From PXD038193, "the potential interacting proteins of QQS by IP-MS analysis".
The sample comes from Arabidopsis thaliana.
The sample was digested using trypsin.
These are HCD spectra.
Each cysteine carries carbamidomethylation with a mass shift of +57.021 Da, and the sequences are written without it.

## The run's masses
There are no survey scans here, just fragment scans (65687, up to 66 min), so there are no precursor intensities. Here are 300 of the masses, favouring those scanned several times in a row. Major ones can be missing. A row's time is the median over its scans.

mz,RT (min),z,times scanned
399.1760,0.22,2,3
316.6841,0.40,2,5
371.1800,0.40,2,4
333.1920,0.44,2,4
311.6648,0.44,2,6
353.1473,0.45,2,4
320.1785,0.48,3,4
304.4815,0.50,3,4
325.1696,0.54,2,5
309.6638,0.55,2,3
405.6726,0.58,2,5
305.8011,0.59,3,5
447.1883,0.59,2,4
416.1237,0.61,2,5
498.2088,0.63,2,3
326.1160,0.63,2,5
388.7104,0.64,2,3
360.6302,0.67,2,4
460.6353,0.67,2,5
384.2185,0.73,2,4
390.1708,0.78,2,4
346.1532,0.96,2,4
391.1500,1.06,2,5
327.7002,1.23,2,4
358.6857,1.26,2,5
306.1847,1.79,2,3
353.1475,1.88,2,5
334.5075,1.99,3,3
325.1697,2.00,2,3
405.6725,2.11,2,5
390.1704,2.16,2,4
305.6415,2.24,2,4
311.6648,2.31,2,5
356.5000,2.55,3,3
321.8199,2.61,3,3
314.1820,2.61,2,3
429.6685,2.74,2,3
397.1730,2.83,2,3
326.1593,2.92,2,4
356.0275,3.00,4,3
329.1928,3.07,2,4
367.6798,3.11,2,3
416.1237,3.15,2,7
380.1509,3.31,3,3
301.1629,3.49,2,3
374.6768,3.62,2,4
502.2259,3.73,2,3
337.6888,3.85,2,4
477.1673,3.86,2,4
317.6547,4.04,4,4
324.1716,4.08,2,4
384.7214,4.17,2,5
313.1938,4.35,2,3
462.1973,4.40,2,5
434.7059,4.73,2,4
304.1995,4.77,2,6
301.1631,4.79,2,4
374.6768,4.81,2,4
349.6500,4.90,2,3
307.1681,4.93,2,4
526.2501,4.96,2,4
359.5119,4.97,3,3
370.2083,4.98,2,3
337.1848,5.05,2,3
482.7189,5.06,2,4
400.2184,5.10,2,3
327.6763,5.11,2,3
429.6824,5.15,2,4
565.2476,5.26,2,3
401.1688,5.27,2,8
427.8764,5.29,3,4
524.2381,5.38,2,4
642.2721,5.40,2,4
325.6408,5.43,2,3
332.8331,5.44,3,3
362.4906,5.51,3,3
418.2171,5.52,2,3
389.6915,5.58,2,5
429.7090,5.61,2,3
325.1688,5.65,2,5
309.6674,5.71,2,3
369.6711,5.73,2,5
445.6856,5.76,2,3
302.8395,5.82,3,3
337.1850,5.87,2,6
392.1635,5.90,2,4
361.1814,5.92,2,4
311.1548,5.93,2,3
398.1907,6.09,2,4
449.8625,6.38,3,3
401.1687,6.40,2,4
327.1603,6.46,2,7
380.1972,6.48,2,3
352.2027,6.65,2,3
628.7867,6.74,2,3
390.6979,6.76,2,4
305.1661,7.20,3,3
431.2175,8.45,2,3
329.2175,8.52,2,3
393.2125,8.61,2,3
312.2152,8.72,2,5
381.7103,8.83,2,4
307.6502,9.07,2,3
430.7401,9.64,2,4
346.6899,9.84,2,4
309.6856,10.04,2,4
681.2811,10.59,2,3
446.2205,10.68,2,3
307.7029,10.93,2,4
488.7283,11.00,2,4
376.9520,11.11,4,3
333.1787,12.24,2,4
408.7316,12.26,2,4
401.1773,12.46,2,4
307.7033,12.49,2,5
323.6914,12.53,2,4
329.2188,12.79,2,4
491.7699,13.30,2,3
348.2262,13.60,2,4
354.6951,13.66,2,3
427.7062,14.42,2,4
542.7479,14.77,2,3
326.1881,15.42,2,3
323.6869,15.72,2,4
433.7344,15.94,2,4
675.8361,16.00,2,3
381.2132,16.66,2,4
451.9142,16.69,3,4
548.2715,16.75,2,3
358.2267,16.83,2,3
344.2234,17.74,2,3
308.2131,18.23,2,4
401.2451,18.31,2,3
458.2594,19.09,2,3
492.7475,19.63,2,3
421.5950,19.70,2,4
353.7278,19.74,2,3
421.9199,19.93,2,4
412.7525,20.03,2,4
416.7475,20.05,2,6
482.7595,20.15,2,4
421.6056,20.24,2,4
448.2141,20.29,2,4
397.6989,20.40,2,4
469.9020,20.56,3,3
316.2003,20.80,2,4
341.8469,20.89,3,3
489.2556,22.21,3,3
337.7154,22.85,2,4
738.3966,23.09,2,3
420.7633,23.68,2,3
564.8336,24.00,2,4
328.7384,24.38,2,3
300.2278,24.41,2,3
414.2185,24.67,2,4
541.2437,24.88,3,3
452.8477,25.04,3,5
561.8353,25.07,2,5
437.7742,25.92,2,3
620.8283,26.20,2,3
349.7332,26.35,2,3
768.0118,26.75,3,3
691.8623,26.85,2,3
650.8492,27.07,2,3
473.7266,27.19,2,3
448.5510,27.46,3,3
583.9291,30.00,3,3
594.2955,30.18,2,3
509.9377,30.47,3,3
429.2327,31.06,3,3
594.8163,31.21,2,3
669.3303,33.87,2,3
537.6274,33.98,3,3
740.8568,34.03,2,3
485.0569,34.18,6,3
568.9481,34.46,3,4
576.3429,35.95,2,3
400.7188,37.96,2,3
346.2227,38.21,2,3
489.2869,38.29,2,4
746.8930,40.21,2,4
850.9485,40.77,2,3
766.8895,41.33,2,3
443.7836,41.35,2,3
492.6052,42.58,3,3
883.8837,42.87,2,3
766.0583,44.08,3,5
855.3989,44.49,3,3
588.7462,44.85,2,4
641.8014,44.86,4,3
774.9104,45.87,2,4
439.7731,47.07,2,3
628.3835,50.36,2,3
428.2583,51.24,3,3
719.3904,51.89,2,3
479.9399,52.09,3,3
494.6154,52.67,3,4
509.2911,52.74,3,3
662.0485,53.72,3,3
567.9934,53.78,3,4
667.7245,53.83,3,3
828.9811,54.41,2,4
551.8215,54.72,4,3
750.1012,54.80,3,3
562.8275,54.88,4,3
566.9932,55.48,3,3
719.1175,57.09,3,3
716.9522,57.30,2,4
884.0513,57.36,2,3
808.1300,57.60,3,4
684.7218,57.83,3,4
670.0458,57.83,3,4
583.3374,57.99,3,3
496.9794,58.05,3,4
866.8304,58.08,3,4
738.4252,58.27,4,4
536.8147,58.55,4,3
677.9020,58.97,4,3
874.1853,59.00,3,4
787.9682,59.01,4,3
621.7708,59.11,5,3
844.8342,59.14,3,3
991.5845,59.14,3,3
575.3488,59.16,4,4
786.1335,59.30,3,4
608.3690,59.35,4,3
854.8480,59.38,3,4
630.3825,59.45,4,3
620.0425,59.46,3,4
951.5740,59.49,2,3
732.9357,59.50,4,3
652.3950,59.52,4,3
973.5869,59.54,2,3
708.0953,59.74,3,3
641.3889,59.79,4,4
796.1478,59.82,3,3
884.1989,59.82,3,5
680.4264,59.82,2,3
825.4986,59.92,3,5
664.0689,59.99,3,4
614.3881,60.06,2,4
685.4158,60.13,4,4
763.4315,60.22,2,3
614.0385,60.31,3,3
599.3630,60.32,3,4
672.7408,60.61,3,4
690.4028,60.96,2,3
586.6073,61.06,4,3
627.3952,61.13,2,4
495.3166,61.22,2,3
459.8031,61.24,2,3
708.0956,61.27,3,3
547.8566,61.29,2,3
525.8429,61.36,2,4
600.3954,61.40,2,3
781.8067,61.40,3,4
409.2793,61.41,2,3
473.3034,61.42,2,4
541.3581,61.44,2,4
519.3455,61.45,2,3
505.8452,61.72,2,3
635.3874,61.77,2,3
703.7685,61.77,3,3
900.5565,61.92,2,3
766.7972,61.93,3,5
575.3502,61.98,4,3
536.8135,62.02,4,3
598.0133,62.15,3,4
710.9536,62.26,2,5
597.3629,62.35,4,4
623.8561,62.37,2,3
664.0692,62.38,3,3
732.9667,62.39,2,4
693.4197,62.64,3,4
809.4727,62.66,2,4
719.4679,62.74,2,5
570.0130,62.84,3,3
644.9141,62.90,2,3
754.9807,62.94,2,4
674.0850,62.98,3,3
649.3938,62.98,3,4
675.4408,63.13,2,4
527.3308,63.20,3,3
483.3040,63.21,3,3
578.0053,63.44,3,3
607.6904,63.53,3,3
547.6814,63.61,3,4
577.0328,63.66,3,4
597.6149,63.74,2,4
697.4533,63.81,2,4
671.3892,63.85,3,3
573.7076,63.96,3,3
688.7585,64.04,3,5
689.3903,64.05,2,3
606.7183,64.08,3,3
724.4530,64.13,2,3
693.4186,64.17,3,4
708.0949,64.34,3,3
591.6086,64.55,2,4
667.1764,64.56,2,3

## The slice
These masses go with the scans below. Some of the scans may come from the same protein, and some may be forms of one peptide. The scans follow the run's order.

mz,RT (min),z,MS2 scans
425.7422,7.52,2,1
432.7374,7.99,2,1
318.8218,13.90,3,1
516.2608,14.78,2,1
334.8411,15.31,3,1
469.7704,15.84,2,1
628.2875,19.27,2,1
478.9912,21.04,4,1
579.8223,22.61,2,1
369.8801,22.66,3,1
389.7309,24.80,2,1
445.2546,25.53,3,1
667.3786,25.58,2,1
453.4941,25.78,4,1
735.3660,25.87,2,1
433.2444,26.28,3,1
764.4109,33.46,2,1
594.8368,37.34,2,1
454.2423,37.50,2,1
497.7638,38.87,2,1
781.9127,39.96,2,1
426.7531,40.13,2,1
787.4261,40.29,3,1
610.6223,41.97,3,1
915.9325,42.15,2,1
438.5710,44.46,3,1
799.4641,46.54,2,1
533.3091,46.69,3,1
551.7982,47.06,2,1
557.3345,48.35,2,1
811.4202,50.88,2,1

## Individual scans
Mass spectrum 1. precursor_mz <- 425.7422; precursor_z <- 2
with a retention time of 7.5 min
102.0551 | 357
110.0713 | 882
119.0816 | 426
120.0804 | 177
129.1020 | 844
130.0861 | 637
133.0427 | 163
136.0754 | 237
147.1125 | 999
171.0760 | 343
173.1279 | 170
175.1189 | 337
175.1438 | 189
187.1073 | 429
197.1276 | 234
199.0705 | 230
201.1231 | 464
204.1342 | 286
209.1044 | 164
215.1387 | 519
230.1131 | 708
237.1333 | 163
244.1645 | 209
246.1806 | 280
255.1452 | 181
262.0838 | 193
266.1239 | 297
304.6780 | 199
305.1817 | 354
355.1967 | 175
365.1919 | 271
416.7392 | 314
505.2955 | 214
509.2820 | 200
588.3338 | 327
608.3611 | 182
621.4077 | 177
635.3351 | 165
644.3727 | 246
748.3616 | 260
Putative IDs: {"EIVHQPK": 0.75}
From: Protein HOTHEAD (HTH, Q9S746), if the peptide is right
Explained peaks:
102.0551  a1
110.0713  imm H
129.1020  y1-H2O
130.0861  y1-NH3
147.1125  y1
215.1387  a2
244.1645  y2
255.1452  y4²⁺
304.6780  y5²⁺
355.1967  y3-NH3
365.1919  internal VHQ
416.7392  precursor-H2O²⁺
509.2820  y4

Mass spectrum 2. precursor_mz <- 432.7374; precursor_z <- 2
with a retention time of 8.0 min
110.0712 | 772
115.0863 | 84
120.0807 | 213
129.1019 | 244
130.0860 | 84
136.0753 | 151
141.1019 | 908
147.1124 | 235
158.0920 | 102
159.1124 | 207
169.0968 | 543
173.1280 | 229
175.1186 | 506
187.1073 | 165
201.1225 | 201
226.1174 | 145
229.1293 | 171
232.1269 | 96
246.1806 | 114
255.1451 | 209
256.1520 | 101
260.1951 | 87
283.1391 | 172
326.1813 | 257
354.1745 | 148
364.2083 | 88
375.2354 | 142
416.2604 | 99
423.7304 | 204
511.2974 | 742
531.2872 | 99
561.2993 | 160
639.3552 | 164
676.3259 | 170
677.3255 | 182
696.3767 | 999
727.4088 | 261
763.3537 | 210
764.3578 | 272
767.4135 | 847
Putative IDs: {"PAGGAPAAPR": 0.90, "HPVDLQR": 0.05}
Different peptides fit this precursor.
Explained peaks (best match):
141.1019  a2
158.0920  y1-NH3
169.0968  b2
175.1186  y1
226.1174  b3
255.1451  y2-NH3
256.1520  y5²⁺
283.1391  b4
326.1813  y3-NH3
354.1745  b5
423.7304  precursor-H2O²⁺
511.2974  y5
639.3552  y7
696.3767  y8
767.4135  y9

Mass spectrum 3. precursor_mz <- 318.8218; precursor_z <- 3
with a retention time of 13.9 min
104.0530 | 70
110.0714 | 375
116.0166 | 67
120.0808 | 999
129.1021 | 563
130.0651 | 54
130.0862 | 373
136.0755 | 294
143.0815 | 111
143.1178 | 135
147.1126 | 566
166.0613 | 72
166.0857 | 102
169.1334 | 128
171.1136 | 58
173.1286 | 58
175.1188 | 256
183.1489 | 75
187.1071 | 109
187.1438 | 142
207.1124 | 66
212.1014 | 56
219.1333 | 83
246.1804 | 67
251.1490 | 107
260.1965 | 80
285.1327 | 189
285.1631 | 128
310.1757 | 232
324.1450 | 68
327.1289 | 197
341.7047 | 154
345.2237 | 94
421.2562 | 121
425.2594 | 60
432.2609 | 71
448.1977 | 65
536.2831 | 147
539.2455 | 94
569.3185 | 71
Putative IDs: {"FHYSCLK": 0.85}
From: Nuclear pore complex protein NUP205 (NUP205, F4KBW6)
Explained peaks:
110.0714  imm H
120.0808  imm F
129.1021  y1-H2O
130.0862  y1-NH3
136.0755  imm Y
147.1126  y1
260.1965  y2
285.1327  b2
448.1977  b3

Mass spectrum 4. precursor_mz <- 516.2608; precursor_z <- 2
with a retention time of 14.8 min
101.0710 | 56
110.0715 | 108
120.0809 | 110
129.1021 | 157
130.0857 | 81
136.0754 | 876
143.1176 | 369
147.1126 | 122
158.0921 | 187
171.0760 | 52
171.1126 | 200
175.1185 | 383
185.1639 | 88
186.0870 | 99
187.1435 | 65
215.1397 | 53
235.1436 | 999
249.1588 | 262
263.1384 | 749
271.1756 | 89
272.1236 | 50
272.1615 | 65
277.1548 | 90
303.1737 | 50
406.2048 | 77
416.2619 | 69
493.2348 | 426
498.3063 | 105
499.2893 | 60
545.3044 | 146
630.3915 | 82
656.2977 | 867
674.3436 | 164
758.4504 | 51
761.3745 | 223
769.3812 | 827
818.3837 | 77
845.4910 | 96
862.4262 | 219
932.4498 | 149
Putative IDs: {"VYIYSSGSR": 0.99}
From: Probable bifunctional methylthioribulose-1-phosphate dehydratase/enolase-phosphatase E1 (At5g53850, Q9FN41)
Explained peaks:
136.0754  imm Y
158.0921  y1-NH3
175.1185  y1
235.1436  a2
249.1588  internal YI-CO
263.1384  b2
277.1548  internal YI
406.2048  y4
493.2348  y5
656.2977  y6
769.3812  y7
932.4498  y8

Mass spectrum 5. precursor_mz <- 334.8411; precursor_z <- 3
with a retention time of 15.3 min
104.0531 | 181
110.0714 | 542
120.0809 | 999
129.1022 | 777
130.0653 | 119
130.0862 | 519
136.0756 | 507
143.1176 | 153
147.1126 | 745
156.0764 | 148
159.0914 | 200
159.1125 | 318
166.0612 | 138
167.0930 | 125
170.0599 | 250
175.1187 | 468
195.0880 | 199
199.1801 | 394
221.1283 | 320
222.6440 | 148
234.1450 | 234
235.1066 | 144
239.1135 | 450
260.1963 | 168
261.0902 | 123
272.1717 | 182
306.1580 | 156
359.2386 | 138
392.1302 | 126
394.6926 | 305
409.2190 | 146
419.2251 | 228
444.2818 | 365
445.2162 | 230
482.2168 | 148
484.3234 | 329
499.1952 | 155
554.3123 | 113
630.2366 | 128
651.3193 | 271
Putative IDs: {"ITHMEMIK": 0.99}
From: Probable bifunctional methylthioribulose-1-phosphate dehydratase/enolase-phosphatase E1 (At5g53850, Q9FN41)
Explained peaks:
104.0531  imm M
110.0714  imm H
129.1022  y1-H2O
130.0862  y1-NH3
147.1126  y1
260.1963  y2
392.1302  internal MEM
394.6926  y6²⁺
445.2162  y7²⁺
499.1952  internal THME
651.3193  y5

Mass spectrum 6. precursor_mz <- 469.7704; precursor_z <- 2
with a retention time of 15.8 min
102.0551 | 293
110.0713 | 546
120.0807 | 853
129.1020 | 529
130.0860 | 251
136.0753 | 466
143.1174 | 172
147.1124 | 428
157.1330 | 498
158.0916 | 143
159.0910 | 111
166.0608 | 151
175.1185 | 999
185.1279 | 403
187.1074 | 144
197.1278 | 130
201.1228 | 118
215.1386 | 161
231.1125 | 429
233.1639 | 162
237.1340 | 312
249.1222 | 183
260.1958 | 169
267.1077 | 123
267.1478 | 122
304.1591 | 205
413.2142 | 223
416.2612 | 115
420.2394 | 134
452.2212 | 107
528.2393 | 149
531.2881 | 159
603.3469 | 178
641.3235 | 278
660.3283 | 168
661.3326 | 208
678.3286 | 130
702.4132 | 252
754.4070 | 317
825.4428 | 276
Putative IDs: {"IAILDHEK": 0.99}
From: glucose-6-phosphate 1-epimerase (At5g57330, A0A178UC08)
Explained peaks:
102.0551  imm E
110.0713  imm H
129.1020  y1-H2O
130.0860  y1-NH3
147.1124  y1
157.1330  a2
185.1279  b2
413.2142  y3
528.2393  y4
641.3235  y5
754.4070  y6
825.4428  y7

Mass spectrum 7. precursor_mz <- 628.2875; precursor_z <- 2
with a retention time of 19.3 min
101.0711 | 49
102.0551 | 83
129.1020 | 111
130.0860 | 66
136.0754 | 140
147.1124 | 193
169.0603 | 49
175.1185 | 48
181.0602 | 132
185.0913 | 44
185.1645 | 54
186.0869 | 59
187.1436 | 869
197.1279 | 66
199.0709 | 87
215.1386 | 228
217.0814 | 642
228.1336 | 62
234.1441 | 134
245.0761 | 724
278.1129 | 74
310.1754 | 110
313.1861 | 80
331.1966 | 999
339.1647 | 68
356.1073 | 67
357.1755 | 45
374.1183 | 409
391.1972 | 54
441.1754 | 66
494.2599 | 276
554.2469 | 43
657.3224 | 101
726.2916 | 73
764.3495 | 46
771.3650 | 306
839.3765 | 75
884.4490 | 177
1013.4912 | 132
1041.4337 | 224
Putative IDs: {"TISDLGDEDYK": 0.99}
From: glucose-6-phosphate 1-epimerase (At5g57330, A0A178UC08)
Explained peaks:
102.0551  imm E
129.1020  y1-H2O
130.0860  y1-NH3
136.0754  imm Y
147.1124  y1
187.1436  a2
197.1279  b2-H2O
215.1386  b2
310.1754  y2
554.2469  y4
726.2916  y6
839.3765  y7
1041.4337  y9
Likely co-fragmented peptide: DEEINYYPSK/2 at m/z 629.28, with y2 234.1441, b2 245.0761, y3 331.1966, b3 374.1183, y4 494.2599, y5 657.3224, y6 771.3650, y7 884.4490, y8 1013.4912

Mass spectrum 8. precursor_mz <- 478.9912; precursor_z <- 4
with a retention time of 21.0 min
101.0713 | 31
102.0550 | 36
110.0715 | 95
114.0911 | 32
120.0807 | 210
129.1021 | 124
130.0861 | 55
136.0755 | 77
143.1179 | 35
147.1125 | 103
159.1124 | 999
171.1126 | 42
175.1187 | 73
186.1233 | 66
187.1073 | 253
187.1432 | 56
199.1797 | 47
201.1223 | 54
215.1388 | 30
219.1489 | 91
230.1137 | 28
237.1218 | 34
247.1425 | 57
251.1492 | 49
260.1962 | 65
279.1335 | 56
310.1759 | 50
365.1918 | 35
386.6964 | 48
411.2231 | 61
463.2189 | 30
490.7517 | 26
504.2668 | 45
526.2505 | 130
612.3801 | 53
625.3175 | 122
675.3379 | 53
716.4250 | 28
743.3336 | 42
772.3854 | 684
Putative IDs: {"HLNLTYHTAETQEDIK": 0.90}
From: Probable bifunctional methylthioribulose-1-phosphate dehydratase/enolase-phosphatase E1 (At5g53850, Q9FN41)
Explained peaks:
101.0713  imm Q
102.0550  imm E
110.0715  imm H
129.1021  y1-H2O
130.0861  y1-NH3
136.0755  imm Y
147.1125  y1
251.1492  b2
260.1962  y2
365.1918  b3
490.7517  b8²⁺
504.2668  y4

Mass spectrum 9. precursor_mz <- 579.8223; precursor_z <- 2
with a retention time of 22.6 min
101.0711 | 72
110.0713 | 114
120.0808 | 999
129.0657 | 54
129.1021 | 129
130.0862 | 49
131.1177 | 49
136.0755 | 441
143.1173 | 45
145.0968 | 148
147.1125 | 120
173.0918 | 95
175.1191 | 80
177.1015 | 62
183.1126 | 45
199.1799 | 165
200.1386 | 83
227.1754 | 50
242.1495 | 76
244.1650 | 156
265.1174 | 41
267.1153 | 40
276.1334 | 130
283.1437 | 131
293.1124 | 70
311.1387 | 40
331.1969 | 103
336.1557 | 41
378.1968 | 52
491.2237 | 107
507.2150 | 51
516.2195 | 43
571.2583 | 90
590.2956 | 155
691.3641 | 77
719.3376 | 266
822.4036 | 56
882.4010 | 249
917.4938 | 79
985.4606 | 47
Putative IDs: {"IQAELQSELK": 0.60}
From: Interactor of constitutive active ROPs 3 (ICR3, Q9LSS5), if the peptide is right
Explained peaks:
101.0711  imm Q
129.1021  y1-H2O
130.0862  y1-NH3
147.1125  y1
242.1495  b2
917.4938  y8

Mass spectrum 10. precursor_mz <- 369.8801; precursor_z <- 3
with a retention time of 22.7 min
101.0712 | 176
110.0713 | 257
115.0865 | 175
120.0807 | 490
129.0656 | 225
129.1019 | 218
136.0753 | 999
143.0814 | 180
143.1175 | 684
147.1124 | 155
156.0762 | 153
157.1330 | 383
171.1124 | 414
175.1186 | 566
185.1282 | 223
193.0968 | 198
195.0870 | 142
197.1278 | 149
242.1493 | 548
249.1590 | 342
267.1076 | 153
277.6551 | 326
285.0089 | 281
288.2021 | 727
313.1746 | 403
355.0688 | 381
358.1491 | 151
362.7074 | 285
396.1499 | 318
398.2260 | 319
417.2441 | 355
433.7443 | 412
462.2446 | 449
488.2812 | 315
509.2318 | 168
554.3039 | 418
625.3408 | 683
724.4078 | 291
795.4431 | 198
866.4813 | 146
Putative IDs: {"AGLAAVAHEIR": 0.99}
From: Interactor of constitutive active ROPs 3 (ICR3, Q9LSS5)
Explained peaks:
101.0712  a2
110.0713  imm H
115.0865  internal AA-CO
129.0656  b2
143.0814  internal AA
143.1175  internal GL-CO
157.1330  internal LA-CO
171.1124  internal GL
175.1186  y1
185.1282  internal LA
242.1493  b3
267.1076  internal HE
277.6551  y4²⁺
288.2021  y2
313.1746  y5²⁺
362.7074  y6²⁺
398.2260  y7²⁺
417.2441  y3
433.7443  y8²⁺
554.3039  y4
625.3408  y5
724.4078  y6
795.4431  y7
866.4813  y8

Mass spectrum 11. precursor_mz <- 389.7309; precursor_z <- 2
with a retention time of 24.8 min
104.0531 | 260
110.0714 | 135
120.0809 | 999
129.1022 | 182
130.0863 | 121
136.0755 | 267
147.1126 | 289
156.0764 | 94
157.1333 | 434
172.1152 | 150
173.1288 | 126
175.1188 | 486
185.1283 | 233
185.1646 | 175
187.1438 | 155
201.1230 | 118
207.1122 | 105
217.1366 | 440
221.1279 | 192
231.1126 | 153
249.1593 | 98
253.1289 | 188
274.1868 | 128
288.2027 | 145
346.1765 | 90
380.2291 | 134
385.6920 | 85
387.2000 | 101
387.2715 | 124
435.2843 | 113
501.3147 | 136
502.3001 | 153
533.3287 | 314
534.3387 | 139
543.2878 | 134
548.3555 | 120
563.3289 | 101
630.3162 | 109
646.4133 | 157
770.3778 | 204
Putative IDs: {"MLSLSVK at M+1": 0.65, "MLTVSVK at M+1": 0.10}
Different peptides fit this precursor.
From: Protein HOTHEAD (HTH, Q9S746), if the peptide is right
Explained peaks (best match):
104.0531  imm M
129.1022  y1-H2O
130.0863  y1-NH3
147.1126  y1
217.1366  a2
380.2291  precursor-H2O²⁺
533.3287  y5
646.4133  y6

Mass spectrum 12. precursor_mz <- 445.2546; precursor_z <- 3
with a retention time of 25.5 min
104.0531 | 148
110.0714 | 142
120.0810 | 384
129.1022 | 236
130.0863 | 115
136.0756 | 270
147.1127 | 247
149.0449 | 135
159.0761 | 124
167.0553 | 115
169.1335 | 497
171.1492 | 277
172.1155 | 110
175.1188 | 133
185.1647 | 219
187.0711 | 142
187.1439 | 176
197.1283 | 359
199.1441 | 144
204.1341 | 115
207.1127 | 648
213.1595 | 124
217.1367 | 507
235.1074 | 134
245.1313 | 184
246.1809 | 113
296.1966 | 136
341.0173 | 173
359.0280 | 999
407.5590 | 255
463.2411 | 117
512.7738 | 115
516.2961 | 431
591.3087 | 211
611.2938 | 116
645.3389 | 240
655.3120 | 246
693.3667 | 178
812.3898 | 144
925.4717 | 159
Putative IDs: {"IPVVLENEHVGK": 0.90}
From: Protein HOTHEAD (HTH, Q9S746)
Explained peaks:
110.0714  imm H
129.1022  y1-H2O
130.0863  y1-NH3
147.1127  y1
204.1341  y2
407.5590  y11³⁺
463.2411  y8²⁺
512.7738  y9²⁺
812.3898  y7
925.4717  y8

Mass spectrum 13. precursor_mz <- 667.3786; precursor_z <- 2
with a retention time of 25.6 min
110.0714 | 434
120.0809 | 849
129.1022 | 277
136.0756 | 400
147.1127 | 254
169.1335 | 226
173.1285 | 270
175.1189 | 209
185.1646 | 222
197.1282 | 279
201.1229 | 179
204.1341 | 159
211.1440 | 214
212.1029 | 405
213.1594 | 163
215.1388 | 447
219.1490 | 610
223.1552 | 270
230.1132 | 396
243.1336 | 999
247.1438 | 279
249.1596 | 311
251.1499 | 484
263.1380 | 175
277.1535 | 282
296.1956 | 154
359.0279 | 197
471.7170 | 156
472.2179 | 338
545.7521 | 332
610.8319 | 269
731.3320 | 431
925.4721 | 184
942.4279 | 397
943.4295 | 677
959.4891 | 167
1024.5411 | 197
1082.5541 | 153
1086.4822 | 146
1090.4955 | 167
Same neutral mass as scan 12, in a different charge state and at about the same time. Recurring here: that scan's y1, y2 and y8.
Putative IDs: {"IPVVLENEHVGK": 0.90}
From: Protein HOTHEAD (HTH, Q9S746)
Explained peaks:
110.0714  imm H
129.1022  y1-H2O
147.1127  y1
204.1341  y2
211.1440  b2
610.8319  y11²⁺
925.4721  y8
1024.5411  y9

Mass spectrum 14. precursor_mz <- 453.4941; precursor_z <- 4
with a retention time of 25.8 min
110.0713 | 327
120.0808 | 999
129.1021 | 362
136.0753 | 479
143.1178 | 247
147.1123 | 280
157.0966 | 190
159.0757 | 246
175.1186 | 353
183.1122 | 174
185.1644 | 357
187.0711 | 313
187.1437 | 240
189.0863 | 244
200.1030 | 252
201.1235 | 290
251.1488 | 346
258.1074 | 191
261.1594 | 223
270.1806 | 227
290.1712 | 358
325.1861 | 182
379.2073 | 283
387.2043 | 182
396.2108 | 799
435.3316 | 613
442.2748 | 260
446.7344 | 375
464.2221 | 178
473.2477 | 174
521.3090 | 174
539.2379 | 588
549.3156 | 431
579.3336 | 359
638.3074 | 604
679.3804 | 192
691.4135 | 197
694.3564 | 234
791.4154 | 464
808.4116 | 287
Putative IDs: {"LHQLGLDAATPDHGPIR": 0.99}
From: Probable bifunctional methylthioribulose-1-phosphate dehydratase/enolase-phosphatase E1 (At5g53850, Q9FN41)
Explained peaks:
110.0713  imm H
175.1186  y1
251.1488  b2
258.1074  internal DAA
290.1712  y5²⁺
379.2073  b3
387.2043  y7-H2O²⁺
396.2108  y7²⁺
442.2748  y4
446.7344  y8²⁺
473.2477  y9-H2O²⁺
549.3156  b5
579.3336  y5
694.3564  y6
791.4154  y7

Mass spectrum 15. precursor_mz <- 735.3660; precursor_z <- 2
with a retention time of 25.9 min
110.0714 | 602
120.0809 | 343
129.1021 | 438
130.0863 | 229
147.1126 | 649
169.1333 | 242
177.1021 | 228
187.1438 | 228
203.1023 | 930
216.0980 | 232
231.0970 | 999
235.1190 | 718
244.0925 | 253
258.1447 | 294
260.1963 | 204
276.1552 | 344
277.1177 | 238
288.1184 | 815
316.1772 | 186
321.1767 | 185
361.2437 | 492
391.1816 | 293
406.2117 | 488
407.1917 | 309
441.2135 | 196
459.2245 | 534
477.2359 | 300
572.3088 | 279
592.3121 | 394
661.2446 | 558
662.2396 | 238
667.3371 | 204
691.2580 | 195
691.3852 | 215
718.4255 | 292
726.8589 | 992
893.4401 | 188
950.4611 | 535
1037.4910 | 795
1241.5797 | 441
Putative IDs: {"NENGEELLHLSSK": 0.90}
From: glucose-6-phosphate 1-epimerase (At5g57330, A0A178UC08)
Explained peaks:
110.0714  imm H
129.1021  y1-H2O
130.0863  y1-NH3
147.1126  y1
216.0980  a2
244.0925  b2
321.1767  y3
726.8589  precursor-NH3²⁺
Likely co-fragmented peptide: TEGFSGSDVSVCVK/2 at m/z 736.34, with b2 231.0970, b3 288.1184, y3 406.2117, y5 592.3121, y6 691.3852, y8 893.4401, y9 950.4611, y10 1037.4910, y12 1241.5797

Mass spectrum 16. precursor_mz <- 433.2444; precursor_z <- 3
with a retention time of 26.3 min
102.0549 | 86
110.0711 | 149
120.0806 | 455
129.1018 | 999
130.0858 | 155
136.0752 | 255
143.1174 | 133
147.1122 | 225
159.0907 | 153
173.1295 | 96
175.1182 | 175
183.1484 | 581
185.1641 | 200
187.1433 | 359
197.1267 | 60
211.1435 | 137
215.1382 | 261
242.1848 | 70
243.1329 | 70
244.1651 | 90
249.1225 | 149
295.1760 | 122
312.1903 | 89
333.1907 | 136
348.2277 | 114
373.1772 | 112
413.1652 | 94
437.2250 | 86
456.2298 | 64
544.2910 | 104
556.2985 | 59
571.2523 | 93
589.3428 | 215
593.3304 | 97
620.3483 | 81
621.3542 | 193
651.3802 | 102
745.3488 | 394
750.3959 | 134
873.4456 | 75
Putative IDs: {"PITLKPGEEWK": 0.99}
From: glucose-6-phosphate 1-epimerase (At5g57330, A0A178UC08)
Explained peaks:
102.0549  imm E
129.1018  y1-H2O
130.0858  y1-NH3
147.1122  y1
159.0907  imm W
183.1484  a2
211.1435  b2
312.1903  b3
333.1907  y2
373.1772  y6²⁺
413.1652  internal PGEE
437.2250  y7²⁺
544.2910  y9²⁺
745.3488  y6
873.4456  y7

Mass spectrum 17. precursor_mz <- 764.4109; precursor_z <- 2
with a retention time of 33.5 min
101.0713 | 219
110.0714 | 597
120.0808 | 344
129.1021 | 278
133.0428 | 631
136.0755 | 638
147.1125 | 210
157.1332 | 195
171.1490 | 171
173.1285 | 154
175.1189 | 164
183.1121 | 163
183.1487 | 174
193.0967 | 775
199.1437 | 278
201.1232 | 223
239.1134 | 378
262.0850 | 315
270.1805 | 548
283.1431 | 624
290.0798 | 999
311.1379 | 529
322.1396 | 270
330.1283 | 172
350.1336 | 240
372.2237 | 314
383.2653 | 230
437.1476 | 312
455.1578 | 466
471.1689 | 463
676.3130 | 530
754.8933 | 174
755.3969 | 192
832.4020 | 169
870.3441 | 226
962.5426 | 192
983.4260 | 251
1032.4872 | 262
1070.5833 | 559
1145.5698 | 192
Putative IDs: unidentified

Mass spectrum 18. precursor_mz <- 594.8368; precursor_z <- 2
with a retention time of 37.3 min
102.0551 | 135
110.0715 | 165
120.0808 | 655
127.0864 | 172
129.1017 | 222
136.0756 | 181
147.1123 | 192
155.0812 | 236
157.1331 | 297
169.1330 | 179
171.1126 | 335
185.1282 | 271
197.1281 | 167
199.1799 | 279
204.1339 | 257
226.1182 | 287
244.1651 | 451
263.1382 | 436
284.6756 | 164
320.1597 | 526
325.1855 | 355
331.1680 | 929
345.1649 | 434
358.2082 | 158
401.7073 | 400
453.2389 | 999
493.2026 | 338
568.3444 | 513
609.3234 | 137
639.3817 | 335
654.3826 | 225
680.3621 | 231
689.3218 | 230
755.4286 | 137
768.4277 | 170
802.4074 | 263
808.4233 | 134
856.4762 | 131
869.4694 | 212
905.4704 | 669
Putative IDs: {"IGLPQAYLEGK": 0.99}
From: Probable bifunctional methylthioribulose-1-phosphate dehydratase/enolase-phosphatase E1 (At5g53850, Q9FN41)
Explained peaks:
102.0551  imm E
129.1017  y1-H2O
136.0756  imm Y
147.1123  y1
171.1126  b2
204.1339  y2
453.2389  y8²⁺
609.3234  y5
680.3621  y6
808.4233  y7
905.4704  y8

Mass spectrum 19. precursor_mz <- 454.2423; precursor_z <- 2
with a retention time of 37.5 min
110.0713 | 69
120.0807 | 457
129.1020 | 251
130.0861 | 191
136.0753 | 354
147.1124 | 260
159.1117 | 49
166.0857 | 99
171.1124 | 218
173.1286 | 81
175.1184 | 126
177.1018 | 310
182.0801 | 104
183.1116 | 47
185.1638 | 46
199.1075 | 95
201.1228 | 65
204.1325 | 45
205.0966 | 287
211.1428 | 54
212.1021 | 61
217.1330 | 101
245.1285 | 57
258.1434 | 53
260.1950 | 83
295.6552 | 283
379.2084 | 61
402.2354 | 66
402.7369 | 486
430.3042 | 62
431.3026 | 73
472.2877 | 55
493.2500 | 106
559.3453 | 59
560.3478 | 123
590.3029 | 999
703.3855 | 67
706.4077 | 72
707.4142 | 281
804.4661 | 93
Putative IDs: {"GFIPNFGR": 0.99}
From: Mitochondrial uncoupling protein 1 (PUMP1, O81845)
Explained peaks:
120.0807  imm F
175.1184  y1
177.1018  a2
205.0966  b2
211.1428  internal IP
212.1021  internal PN
295.6552  y5²⁺
379.2084  y3
493.2500  y4
590.3029  y5
703.3855  y6

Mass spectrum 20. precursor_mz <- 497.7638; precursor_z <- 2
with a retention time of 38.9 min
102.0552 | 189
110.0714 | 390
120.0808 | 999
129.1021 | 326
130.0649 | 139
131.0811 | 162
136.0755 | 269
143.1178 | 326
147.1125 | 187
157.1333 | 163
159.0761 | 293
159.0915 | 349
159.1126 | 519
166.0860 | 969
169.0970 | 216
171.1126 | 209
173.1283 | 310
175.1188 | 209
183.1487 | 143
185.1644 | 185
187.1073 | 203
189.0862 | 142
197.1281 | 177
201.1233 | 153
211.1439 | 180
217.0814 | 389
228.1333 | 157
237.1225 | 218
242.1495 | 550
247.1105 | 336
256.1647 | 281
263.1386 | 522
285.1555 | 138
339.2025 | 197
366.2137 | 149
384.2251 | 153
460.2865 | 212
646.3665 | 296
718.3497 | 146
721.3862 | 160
Putative IDs: {"VSNSALVSAF": 0.45}
From: Eukaryotic translation initiation factor 3 subunit H (TIF3H1, Q9C5Z2), if the peptide is right
Explained peaks:
120.0808  imm F
159.1126  a2
166.0860  y1
169.0970  b2-H2O
187.1073  b2
237.1225  y2

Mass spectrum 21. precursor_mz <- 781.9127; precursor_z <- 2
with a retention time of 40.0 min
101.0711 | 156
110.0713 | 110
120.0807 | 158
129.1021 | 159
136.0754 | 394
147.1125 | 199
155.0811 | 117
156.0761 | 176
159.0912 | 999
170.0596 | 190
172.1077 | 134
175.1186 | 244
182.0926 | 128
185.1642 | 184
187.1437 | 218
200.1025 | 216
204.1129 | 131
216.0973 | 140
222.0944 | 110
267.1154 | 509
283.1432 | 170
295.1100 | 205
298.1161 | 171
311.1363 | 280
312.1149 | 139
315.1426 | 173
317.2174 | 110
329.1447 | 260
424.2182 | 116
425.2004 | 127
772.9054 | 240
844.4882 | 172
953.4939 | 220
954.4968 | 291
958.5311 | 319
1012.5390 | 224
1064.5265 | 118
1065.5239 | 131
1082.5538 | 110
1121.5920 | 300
Putative IDs: {"QAELYNSEVQLLR": 0.99}
From: Interactor of constitutive active ROPs 3 (ICR3, Q9LSS5)
Explained peaks:
101.0711  a1
136.0754  imm Y
172.1077  a2
175.1186  y1
182.0926  b2-H2O
200.1025  b2
311.1363  b3-H2O
312.1149  b3-NH3
329.1447  b3
424.2182  b4-H2O
425.2004  b4-NH3
772.9054  precursor-H2O²⁺
844.4882  y7
958.5311  y8
1121.5920  y9

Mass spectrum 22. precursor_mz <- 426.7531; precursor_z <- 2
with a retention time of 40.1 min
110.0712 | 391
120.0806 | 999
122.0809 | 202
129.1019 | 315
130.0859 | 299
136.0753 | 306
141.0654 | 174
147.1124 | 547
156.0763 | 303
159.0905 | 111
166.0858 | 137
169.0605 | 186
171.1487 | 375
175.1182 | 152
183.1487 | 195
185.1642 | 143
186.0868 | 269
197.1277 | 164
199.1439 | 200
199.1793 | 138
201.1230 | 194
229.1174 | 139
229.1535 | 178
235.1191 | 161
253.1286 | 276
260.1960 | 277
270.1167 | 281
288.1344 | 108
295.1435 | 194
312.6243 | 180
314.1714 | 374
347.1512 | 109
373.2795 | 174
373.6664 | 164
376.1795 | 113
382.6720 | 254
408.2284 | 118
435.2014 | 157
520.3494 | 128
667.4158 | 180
Putative IDs: {"ANFFIIK": 0.99}
From: Nuclear pore complex protein NUP205 (NUP205, F4KBW6)
Explained peaks:
120.0806  imm F
129.1019  y1-H2O
130.0859  y1-NH3
147.1124  y1
169.0605  b2-NH3
186.0868  b2
260.1960  y2
373.2795  y3
408.2284  internal FFI
520.3494  y4
667.4158  y5

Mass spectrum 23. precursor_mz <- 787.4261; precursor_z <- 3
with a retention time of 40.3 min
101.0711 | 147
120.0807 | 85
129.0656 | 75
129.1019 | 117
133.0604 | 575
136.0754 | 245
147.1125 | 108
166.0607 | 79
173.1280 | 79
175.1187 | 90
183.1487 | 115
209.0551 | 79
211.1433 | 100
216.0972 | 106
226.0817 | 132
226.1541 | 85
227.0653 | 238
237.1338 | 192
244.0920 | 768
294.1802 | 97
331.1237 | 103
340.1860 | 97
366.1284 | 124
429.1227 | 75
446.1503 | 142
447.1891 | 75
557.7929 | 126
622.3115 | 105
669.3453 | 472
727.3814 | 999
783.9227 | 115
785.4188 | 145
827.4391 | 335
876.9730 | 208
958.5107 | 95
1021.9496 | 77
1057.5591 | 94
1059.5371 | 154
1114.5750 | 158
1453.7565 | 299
Putative IDs: {"VHDASIPKPEQLIVMSPSGVQK": 0.60}
From: Probable bifunctional methylthioribulose-1-phosphate dehydratase/enolase-phosphatase E1 (At5g53850, Q9FN41), if the peptide is right
Explained peaks:
101.0711  imm Q
129.1019  y1-H2O
147.1125  y1
237.1338  b2
Likely co-fragmented peptide: DQSDYVSIPIEGPYKPPHYR/3 at m/z 787.72, with y1 175.1187, b2 244.0920, b3 331.1237, b4 446.1503, y5 669.3453, y8 1057.5591, y9 1114.5750, y12 1453.7565

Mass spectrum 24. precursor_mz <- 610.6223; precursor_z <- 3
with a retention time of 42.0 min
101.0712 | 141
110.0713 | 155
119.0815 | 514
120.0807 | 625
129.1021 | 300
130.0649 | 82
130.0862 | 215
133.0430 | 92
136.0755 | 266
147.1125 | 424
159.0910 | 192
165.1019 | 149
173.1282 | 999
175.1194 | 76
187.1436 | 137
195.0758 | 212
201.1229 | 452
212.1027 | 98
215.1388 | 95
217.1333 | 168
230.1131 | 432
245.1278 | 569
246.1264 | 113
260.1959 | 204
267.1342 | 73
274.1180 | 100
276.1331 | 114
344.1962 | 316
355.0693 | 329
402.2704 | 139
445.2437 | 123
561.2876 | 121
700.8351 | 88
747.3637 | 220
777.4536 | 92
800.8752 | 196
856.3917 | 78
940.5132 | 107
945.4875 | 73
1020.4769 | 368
Putative IDs: {"TQAECYHYLFDAAIK": 0.99}
From: Probable bifunctional methylthioribulose-1-phosphate dehydratase/enolase-phosphatase E1 (At5g53850, Q9FN41)
Explained peaks:
101.0712  imm Q
110.0713  imm H
120.0807  imm F
129.1021  y1-H2O
130.0862  y1-NH3
133.0430  imm C(cam)
136.0755  imm Y
147.1125  y1
212.1027  b2-H2O
230.1131  b2
260.1959  y2
402.2704  y4
700.8351  y11²⁺
777.4536  y7
800.8752  y13²⁺
856.3917  y14-NH3²⁺
940.5132  y8

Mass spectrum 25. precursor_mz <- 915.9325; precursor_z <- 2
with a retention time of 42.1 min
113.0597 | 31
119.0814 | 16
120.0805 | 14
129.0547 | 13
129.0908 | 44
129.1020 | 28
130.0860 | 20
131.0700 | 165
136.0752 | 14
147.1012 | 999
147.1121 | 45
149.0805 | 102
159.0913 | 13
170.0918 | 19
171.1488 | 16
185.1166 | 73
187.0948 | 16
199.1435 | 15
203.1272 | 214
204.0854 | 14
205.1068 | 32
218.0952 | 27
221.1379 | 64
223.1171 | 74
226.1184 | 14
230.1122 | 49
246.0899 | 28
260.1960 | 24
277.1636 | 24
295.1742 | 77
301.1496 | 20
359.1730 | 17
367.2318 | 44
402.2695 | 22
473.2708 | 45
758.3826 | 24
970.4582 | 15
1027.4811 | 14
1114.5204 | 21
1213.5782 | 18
Putative IDs: {"TQAECYHYLFDAAIK at M+1": 0.75}
From: Probable bifunctional methylthioribulose-1-phosphate dehydratase/enolase-phosphatase E1 (At5g53850, Q9FN41), if the peptide is right
Explained peaks:
120.0805  imm F
129.1020  y1-H2O
130.0860  y1-NH3
136.0752  imm Y
147.1121  y1
230.1122  b2
260.1960  y2
301.1496  b3
402.2695  y4

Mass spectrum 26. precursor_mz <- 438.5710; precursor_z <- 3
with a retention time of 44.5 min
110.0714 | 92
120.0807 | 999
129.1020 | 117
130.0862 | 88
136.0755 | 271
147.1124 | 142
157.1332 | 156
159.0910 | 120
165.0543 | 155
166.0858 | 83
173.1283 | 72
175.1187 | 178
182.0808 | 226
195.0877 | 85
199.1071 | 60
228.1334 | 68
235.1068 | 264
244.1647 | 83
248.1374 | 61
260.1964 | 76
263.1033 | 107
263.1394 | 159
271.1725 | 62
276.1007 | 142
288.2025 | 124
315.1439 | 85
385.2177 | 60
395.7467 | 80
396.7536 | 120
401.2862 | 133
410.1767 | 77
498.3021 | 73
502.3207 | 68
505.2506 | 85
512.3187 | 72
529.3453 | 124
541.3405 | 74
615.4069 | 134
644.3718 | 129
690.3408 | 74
Putative IDs: {"GHQSLFDQLLR": 0.99}
From: Nuclear pore complex protein NUP205 (NUP205, F4KBW6)
Explained peaks:
110.0714  imm H
120.0807  imm F
175.1187  y1
195.0877  b2
235.1068  internal FD-CO
263.1033  internal FD
271.1725  y2-NH3
288.2025  y2
401.2862  y3
410.1767  b4
505.2506  b5-H2O
512.3187  y4-NH3
529.3453  y4
644.3718  y5

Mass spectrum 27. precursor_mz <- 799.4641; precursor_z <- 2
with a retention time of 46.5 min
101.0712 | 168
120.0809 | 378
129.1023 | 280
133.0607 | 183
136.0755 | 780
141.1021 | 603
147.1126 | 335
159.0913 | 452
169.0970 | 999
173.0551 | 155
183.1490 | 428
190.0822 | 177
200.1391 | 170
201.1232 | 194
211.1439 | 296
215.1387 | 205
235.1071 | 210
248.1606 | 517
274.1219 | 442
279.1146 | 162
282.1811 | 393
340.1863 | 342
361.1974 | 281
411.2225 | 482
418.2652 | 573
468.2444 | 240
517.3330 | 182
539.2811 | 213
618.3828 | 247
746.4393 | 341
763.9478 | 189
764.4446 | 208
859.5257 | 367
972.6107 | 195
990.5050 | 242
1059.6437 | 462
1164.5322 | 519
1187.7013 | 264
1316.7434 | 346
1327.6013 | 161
Putative IDs: {"APIEQSLIQTVGITK": 0.99}
From: Protein HOTHEAD (HTH, Q9S746)
Explained peaks:
101.0712  imm Q
129.1023  y1-H2O
141.1021  a2
147.1126  y1
169.0970  b2
183.1490  internal PI-CO
201.1232  internal SL
211.1439  internal PI
215.1387  internal IT
248.1606  y2
282.1811  b3
340.1863  internal PIE
411.2225  b4
418.2652  y4
468.2444  internal PIEQ
517.3330  y5
539.2811  b5
618.3828  y6
746.4393  y7
763.9478  y14²⁺
764.4446  y14²⁺ 13C
859.5257  y8
972.6107  y9
1059.6437  y10
1187.7013  y11
1316.7434  y12

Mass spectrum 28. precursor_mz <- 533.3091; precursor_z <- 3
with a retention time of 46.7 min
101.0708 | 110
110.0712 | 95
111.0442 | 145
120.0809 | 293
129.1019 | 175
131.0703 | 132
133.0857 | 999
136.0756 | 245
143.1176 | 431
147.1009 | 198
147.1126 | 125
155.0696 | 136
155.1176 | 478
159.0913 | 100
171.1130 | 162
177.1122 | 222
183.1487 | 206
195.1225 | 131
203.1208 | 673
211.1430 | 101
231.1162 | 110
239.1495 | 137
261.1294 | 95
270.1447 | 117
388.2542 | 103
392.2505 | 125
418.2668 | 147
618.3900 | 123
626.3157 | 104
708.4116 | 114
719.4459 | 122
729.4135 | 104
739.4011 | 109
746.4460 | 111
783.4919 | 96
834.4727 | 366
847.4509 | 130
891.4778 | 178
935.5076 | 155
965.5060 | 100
The same neutral mass as scan 27, at another charge and at about the same time. The peaks in common include scan 27's y1, y4, y6 and y7.
Putative IDs: {"APIEQSLIQTVGITK": 0.90}
From: Protein HOTHEAD (HTH, Q9S746)
Explained peaks:
101.0708  imm Q
129.1019  y1-H2O
147.1126  y1
418.2668  y4
618.3900  y6
626.3157  b6
729.4135  y7-NH3
739.4011  b7
746.4460  y7
834.4727  b8-H2O

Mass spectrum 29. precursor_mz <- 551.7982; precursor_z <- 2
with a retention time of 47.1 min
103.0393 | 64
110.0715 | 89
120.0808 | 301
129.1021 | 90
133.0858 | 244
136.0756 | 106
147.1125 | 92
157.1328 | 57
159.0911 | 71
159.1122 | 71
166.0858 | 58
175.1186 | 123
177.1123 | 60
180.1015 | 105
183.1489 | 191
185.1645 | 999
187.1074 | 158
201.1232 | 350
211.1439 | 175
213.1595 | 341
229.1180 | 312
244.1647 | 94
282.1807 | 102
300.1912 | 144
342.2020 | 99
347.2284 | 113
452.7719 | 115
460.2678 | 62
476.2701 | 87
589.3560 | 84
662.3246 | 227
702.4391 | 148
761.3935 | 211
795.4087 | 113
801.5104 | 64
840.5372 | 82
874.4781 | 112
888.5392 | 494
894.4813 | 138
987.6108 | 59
Putative IDs: {"DLLVSDVWR": 0.99}
From: Nuclear pore complex protein NUP205 (NUP205, F4KBW6)
Explained peaks:
159.0911  imm W
175.1186  y1
201.1232  a2
229.1180  b2
282.1807  internal LVS-H2O
300.1912  internal LVS
342.2020  b3
460.2678  y3
662.3246  y5
761.3935  y6
874.4781  y7

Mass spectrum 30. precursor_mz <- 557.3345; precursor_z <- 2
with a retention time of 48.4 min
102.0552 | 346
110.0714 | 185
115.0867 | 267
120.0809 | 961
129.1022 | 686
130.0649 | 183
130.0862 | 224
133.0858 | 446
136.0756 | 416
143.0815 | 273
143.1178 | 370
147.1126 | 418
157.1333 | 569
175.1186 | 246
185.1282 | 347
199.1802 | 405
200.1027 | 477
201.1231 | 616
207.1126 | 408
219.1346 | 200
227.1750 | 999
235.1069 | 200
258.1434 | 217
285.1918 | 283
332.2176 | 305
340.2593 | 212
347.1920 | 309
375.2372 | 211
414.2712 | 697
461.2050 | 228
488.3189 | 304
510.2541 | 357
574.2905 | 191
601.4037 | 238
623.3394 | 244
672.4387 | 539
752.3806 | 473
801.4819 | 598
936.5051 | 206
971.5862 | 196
Putative IDs: {"AAGLEAIISIR": 0.99}
From: Probable bifunctional methylthioribulose-1-phosphate dehydratase/enolase-phosphatase E1 (At5g53850, Q9FN41)
Explained peaks:
102.0552  imm E
115.0867  a2
143.0815  b2
175.1186  y1
200.1027  b3
375.2372  y3
488.3189  y4
601.4037  y5
672.4387  y6
801.4819  y7
971.5862  y9

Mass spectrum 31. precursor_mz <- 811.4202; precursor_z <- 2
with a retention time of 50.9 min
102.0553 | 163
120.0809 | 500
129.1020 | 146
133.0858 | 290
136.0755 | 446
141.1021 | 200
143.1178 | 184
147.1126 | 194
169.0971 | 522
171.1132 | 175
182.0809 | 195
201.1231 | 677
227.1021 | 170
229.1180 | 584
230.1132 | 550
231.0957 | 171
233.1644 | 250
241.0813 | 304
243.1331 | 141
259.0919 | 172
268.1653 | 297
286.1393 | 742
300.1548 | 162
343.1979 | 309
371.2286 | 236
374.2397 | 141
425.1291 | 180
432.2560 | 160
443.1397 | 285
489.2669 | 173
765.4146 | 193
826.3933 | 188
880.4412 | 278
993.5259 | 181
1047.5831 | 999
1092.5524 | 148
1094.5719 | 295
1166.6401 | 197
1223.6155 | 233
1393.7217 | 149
Putative IDs: {"VEGLETLDYLDNLK": 0.99}
From: glucose-6-phosphate 1-epimerase (At5g57330, A0A178UC08)
Explained peaks:
102.0553  imm E
129.1020  y1-H2O
136.0755  imm Y
147.1126  y1
201.1231  a2
229.1180  b2
286.1393  b3
300.1548  internal EGL
374.2397  y3
489.2669  y4
765.4146  y6
880.4412  y7
993.5259  y8
1094.5719  y9
1223.6155  y10
1393.7217  y12

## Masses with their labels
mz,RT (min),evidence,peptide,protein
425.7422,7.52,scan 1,EIVHQPK (uncertain),"HTH, if the peptide is right"
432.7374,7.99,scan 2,PAGGAPAAPR,-
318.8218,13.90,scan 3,FHYSCLK,NUP205
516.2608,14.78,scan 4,VYIYSSGSR,At5g53850
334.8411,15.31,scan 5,ITHMEMIK,At5g53850
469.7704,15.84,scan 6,IAILDHEK,glucose-6-phosphate 1-epimerase (A0A178UC08)
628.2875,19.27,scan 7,TISDLGDEDYK,glucose-6-phosphate 1-epimerase (A0A178UC08)
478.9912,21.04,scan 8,HLNLTYHTAETQEDIK,At5g53850
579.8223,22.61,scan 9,IQAELQSELK (uncertain),"ICR3, if the peptide is right"
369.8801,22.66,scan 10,AGLAAVAHEIR,ICR3
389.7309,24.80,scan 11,MLSLSVK at M+1 (uncertain),"HTH, if the peptide is right"
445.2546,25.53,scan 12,IPVVLENEHVGK,HTH
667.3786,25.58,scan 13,IPVVLENEHVGK,HTH
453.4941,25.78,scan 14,LHQLGLDAATPDHGPIR,At5g53850
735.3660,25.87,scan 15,NENGEELLHLSSK,glucose-6-phosphate 1-epimerase (A0A178UC08)
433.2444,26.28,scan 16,PITLKPGEEWK,glucose-6-phosphate 1-epimerase (A0A178UC08)
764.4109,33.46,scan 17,not assigned,-
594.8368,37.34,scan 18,IGLPQAYLEGK,At5g53850
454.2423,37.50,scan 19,GFIPNFGR,PUMP1
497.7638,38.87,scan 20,VSNSALVSAF (only a guess),"TIF3H1, if the peptide is right"
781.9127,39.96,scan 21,QAELYNSEVQLLR,ICR3
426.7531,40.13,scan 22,ANFFIIK,NUP205
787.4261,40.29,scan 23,VHDASIPKPEQLIVMSPSGVQK (uncertain),"At5g53850, if the peptide is right"
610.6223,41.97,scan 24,TQAECYHYLFDAAIK,At5g53850
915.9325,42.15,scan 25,TQAECYHYLFDAAIK at M+1 (uncertain),"At5g53850, if the peptide is right"
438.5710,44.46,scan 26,GHQSLFDQLLR,NUP205
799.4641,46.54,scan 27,APIEQSLIQTVGITK,HTH
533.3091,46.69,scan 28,APIEQSLIQTVGITK,HTH
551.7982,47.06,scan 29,DLLVSDVWR,NUP205
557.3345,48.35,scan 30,AAGLEAIISIR,At5g53850
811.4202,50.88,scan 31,VEGLETLDYLDNLK,glucose-6-phosphate 1-epimerase (A0A178UC08)

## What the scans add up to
- Scans 3, 22, 26 and 29: 4 peptides of Nuclear pore complex protein NUP205 (NUP205, F4KBW6). These scans cover residues 795-803, 933-939, 1372-1378 and 1558-1568 of its 1838 residues.
- Scans 4, 5, 8, 14, 18, 24 and 30: 7 peptides of Probable bifunctional methylthioribulose-1-phosphate dehydratase/enolase-phosphatase E1 (At5g53850, Q9FN41). These scans cover residues 9-19, 148-155, 216-247, 297-312, 402-410 and 476-486 of its 507 residues. Scans 23 and 25 may belong here too.
- Scans 6, 7, 15, 16 and 31: 5 peptides of glucose-6-phosphate 1-epimerase (At5g57330, A0A178UC08). These scans cover residues 44-56, 180-193, 222-229, 255-265 and 278-288 of its 312 residues.
- Scans 10 and 21: 2 peptides of Interactor of constitutive active ROPs 3 (ICR3, Q9LSS5). These scans cover residues 165-175 and 194-206 of its 564 residues. Scan 9 may belong here too.
- Scans 12, 13, 27 and 28: 2 peptides of Protein HOTHEAD (HTH, Q9S746). These scans cover residues 318-329 and 345-359 of its 594 residues. Scans 1 and 11 may belong here too.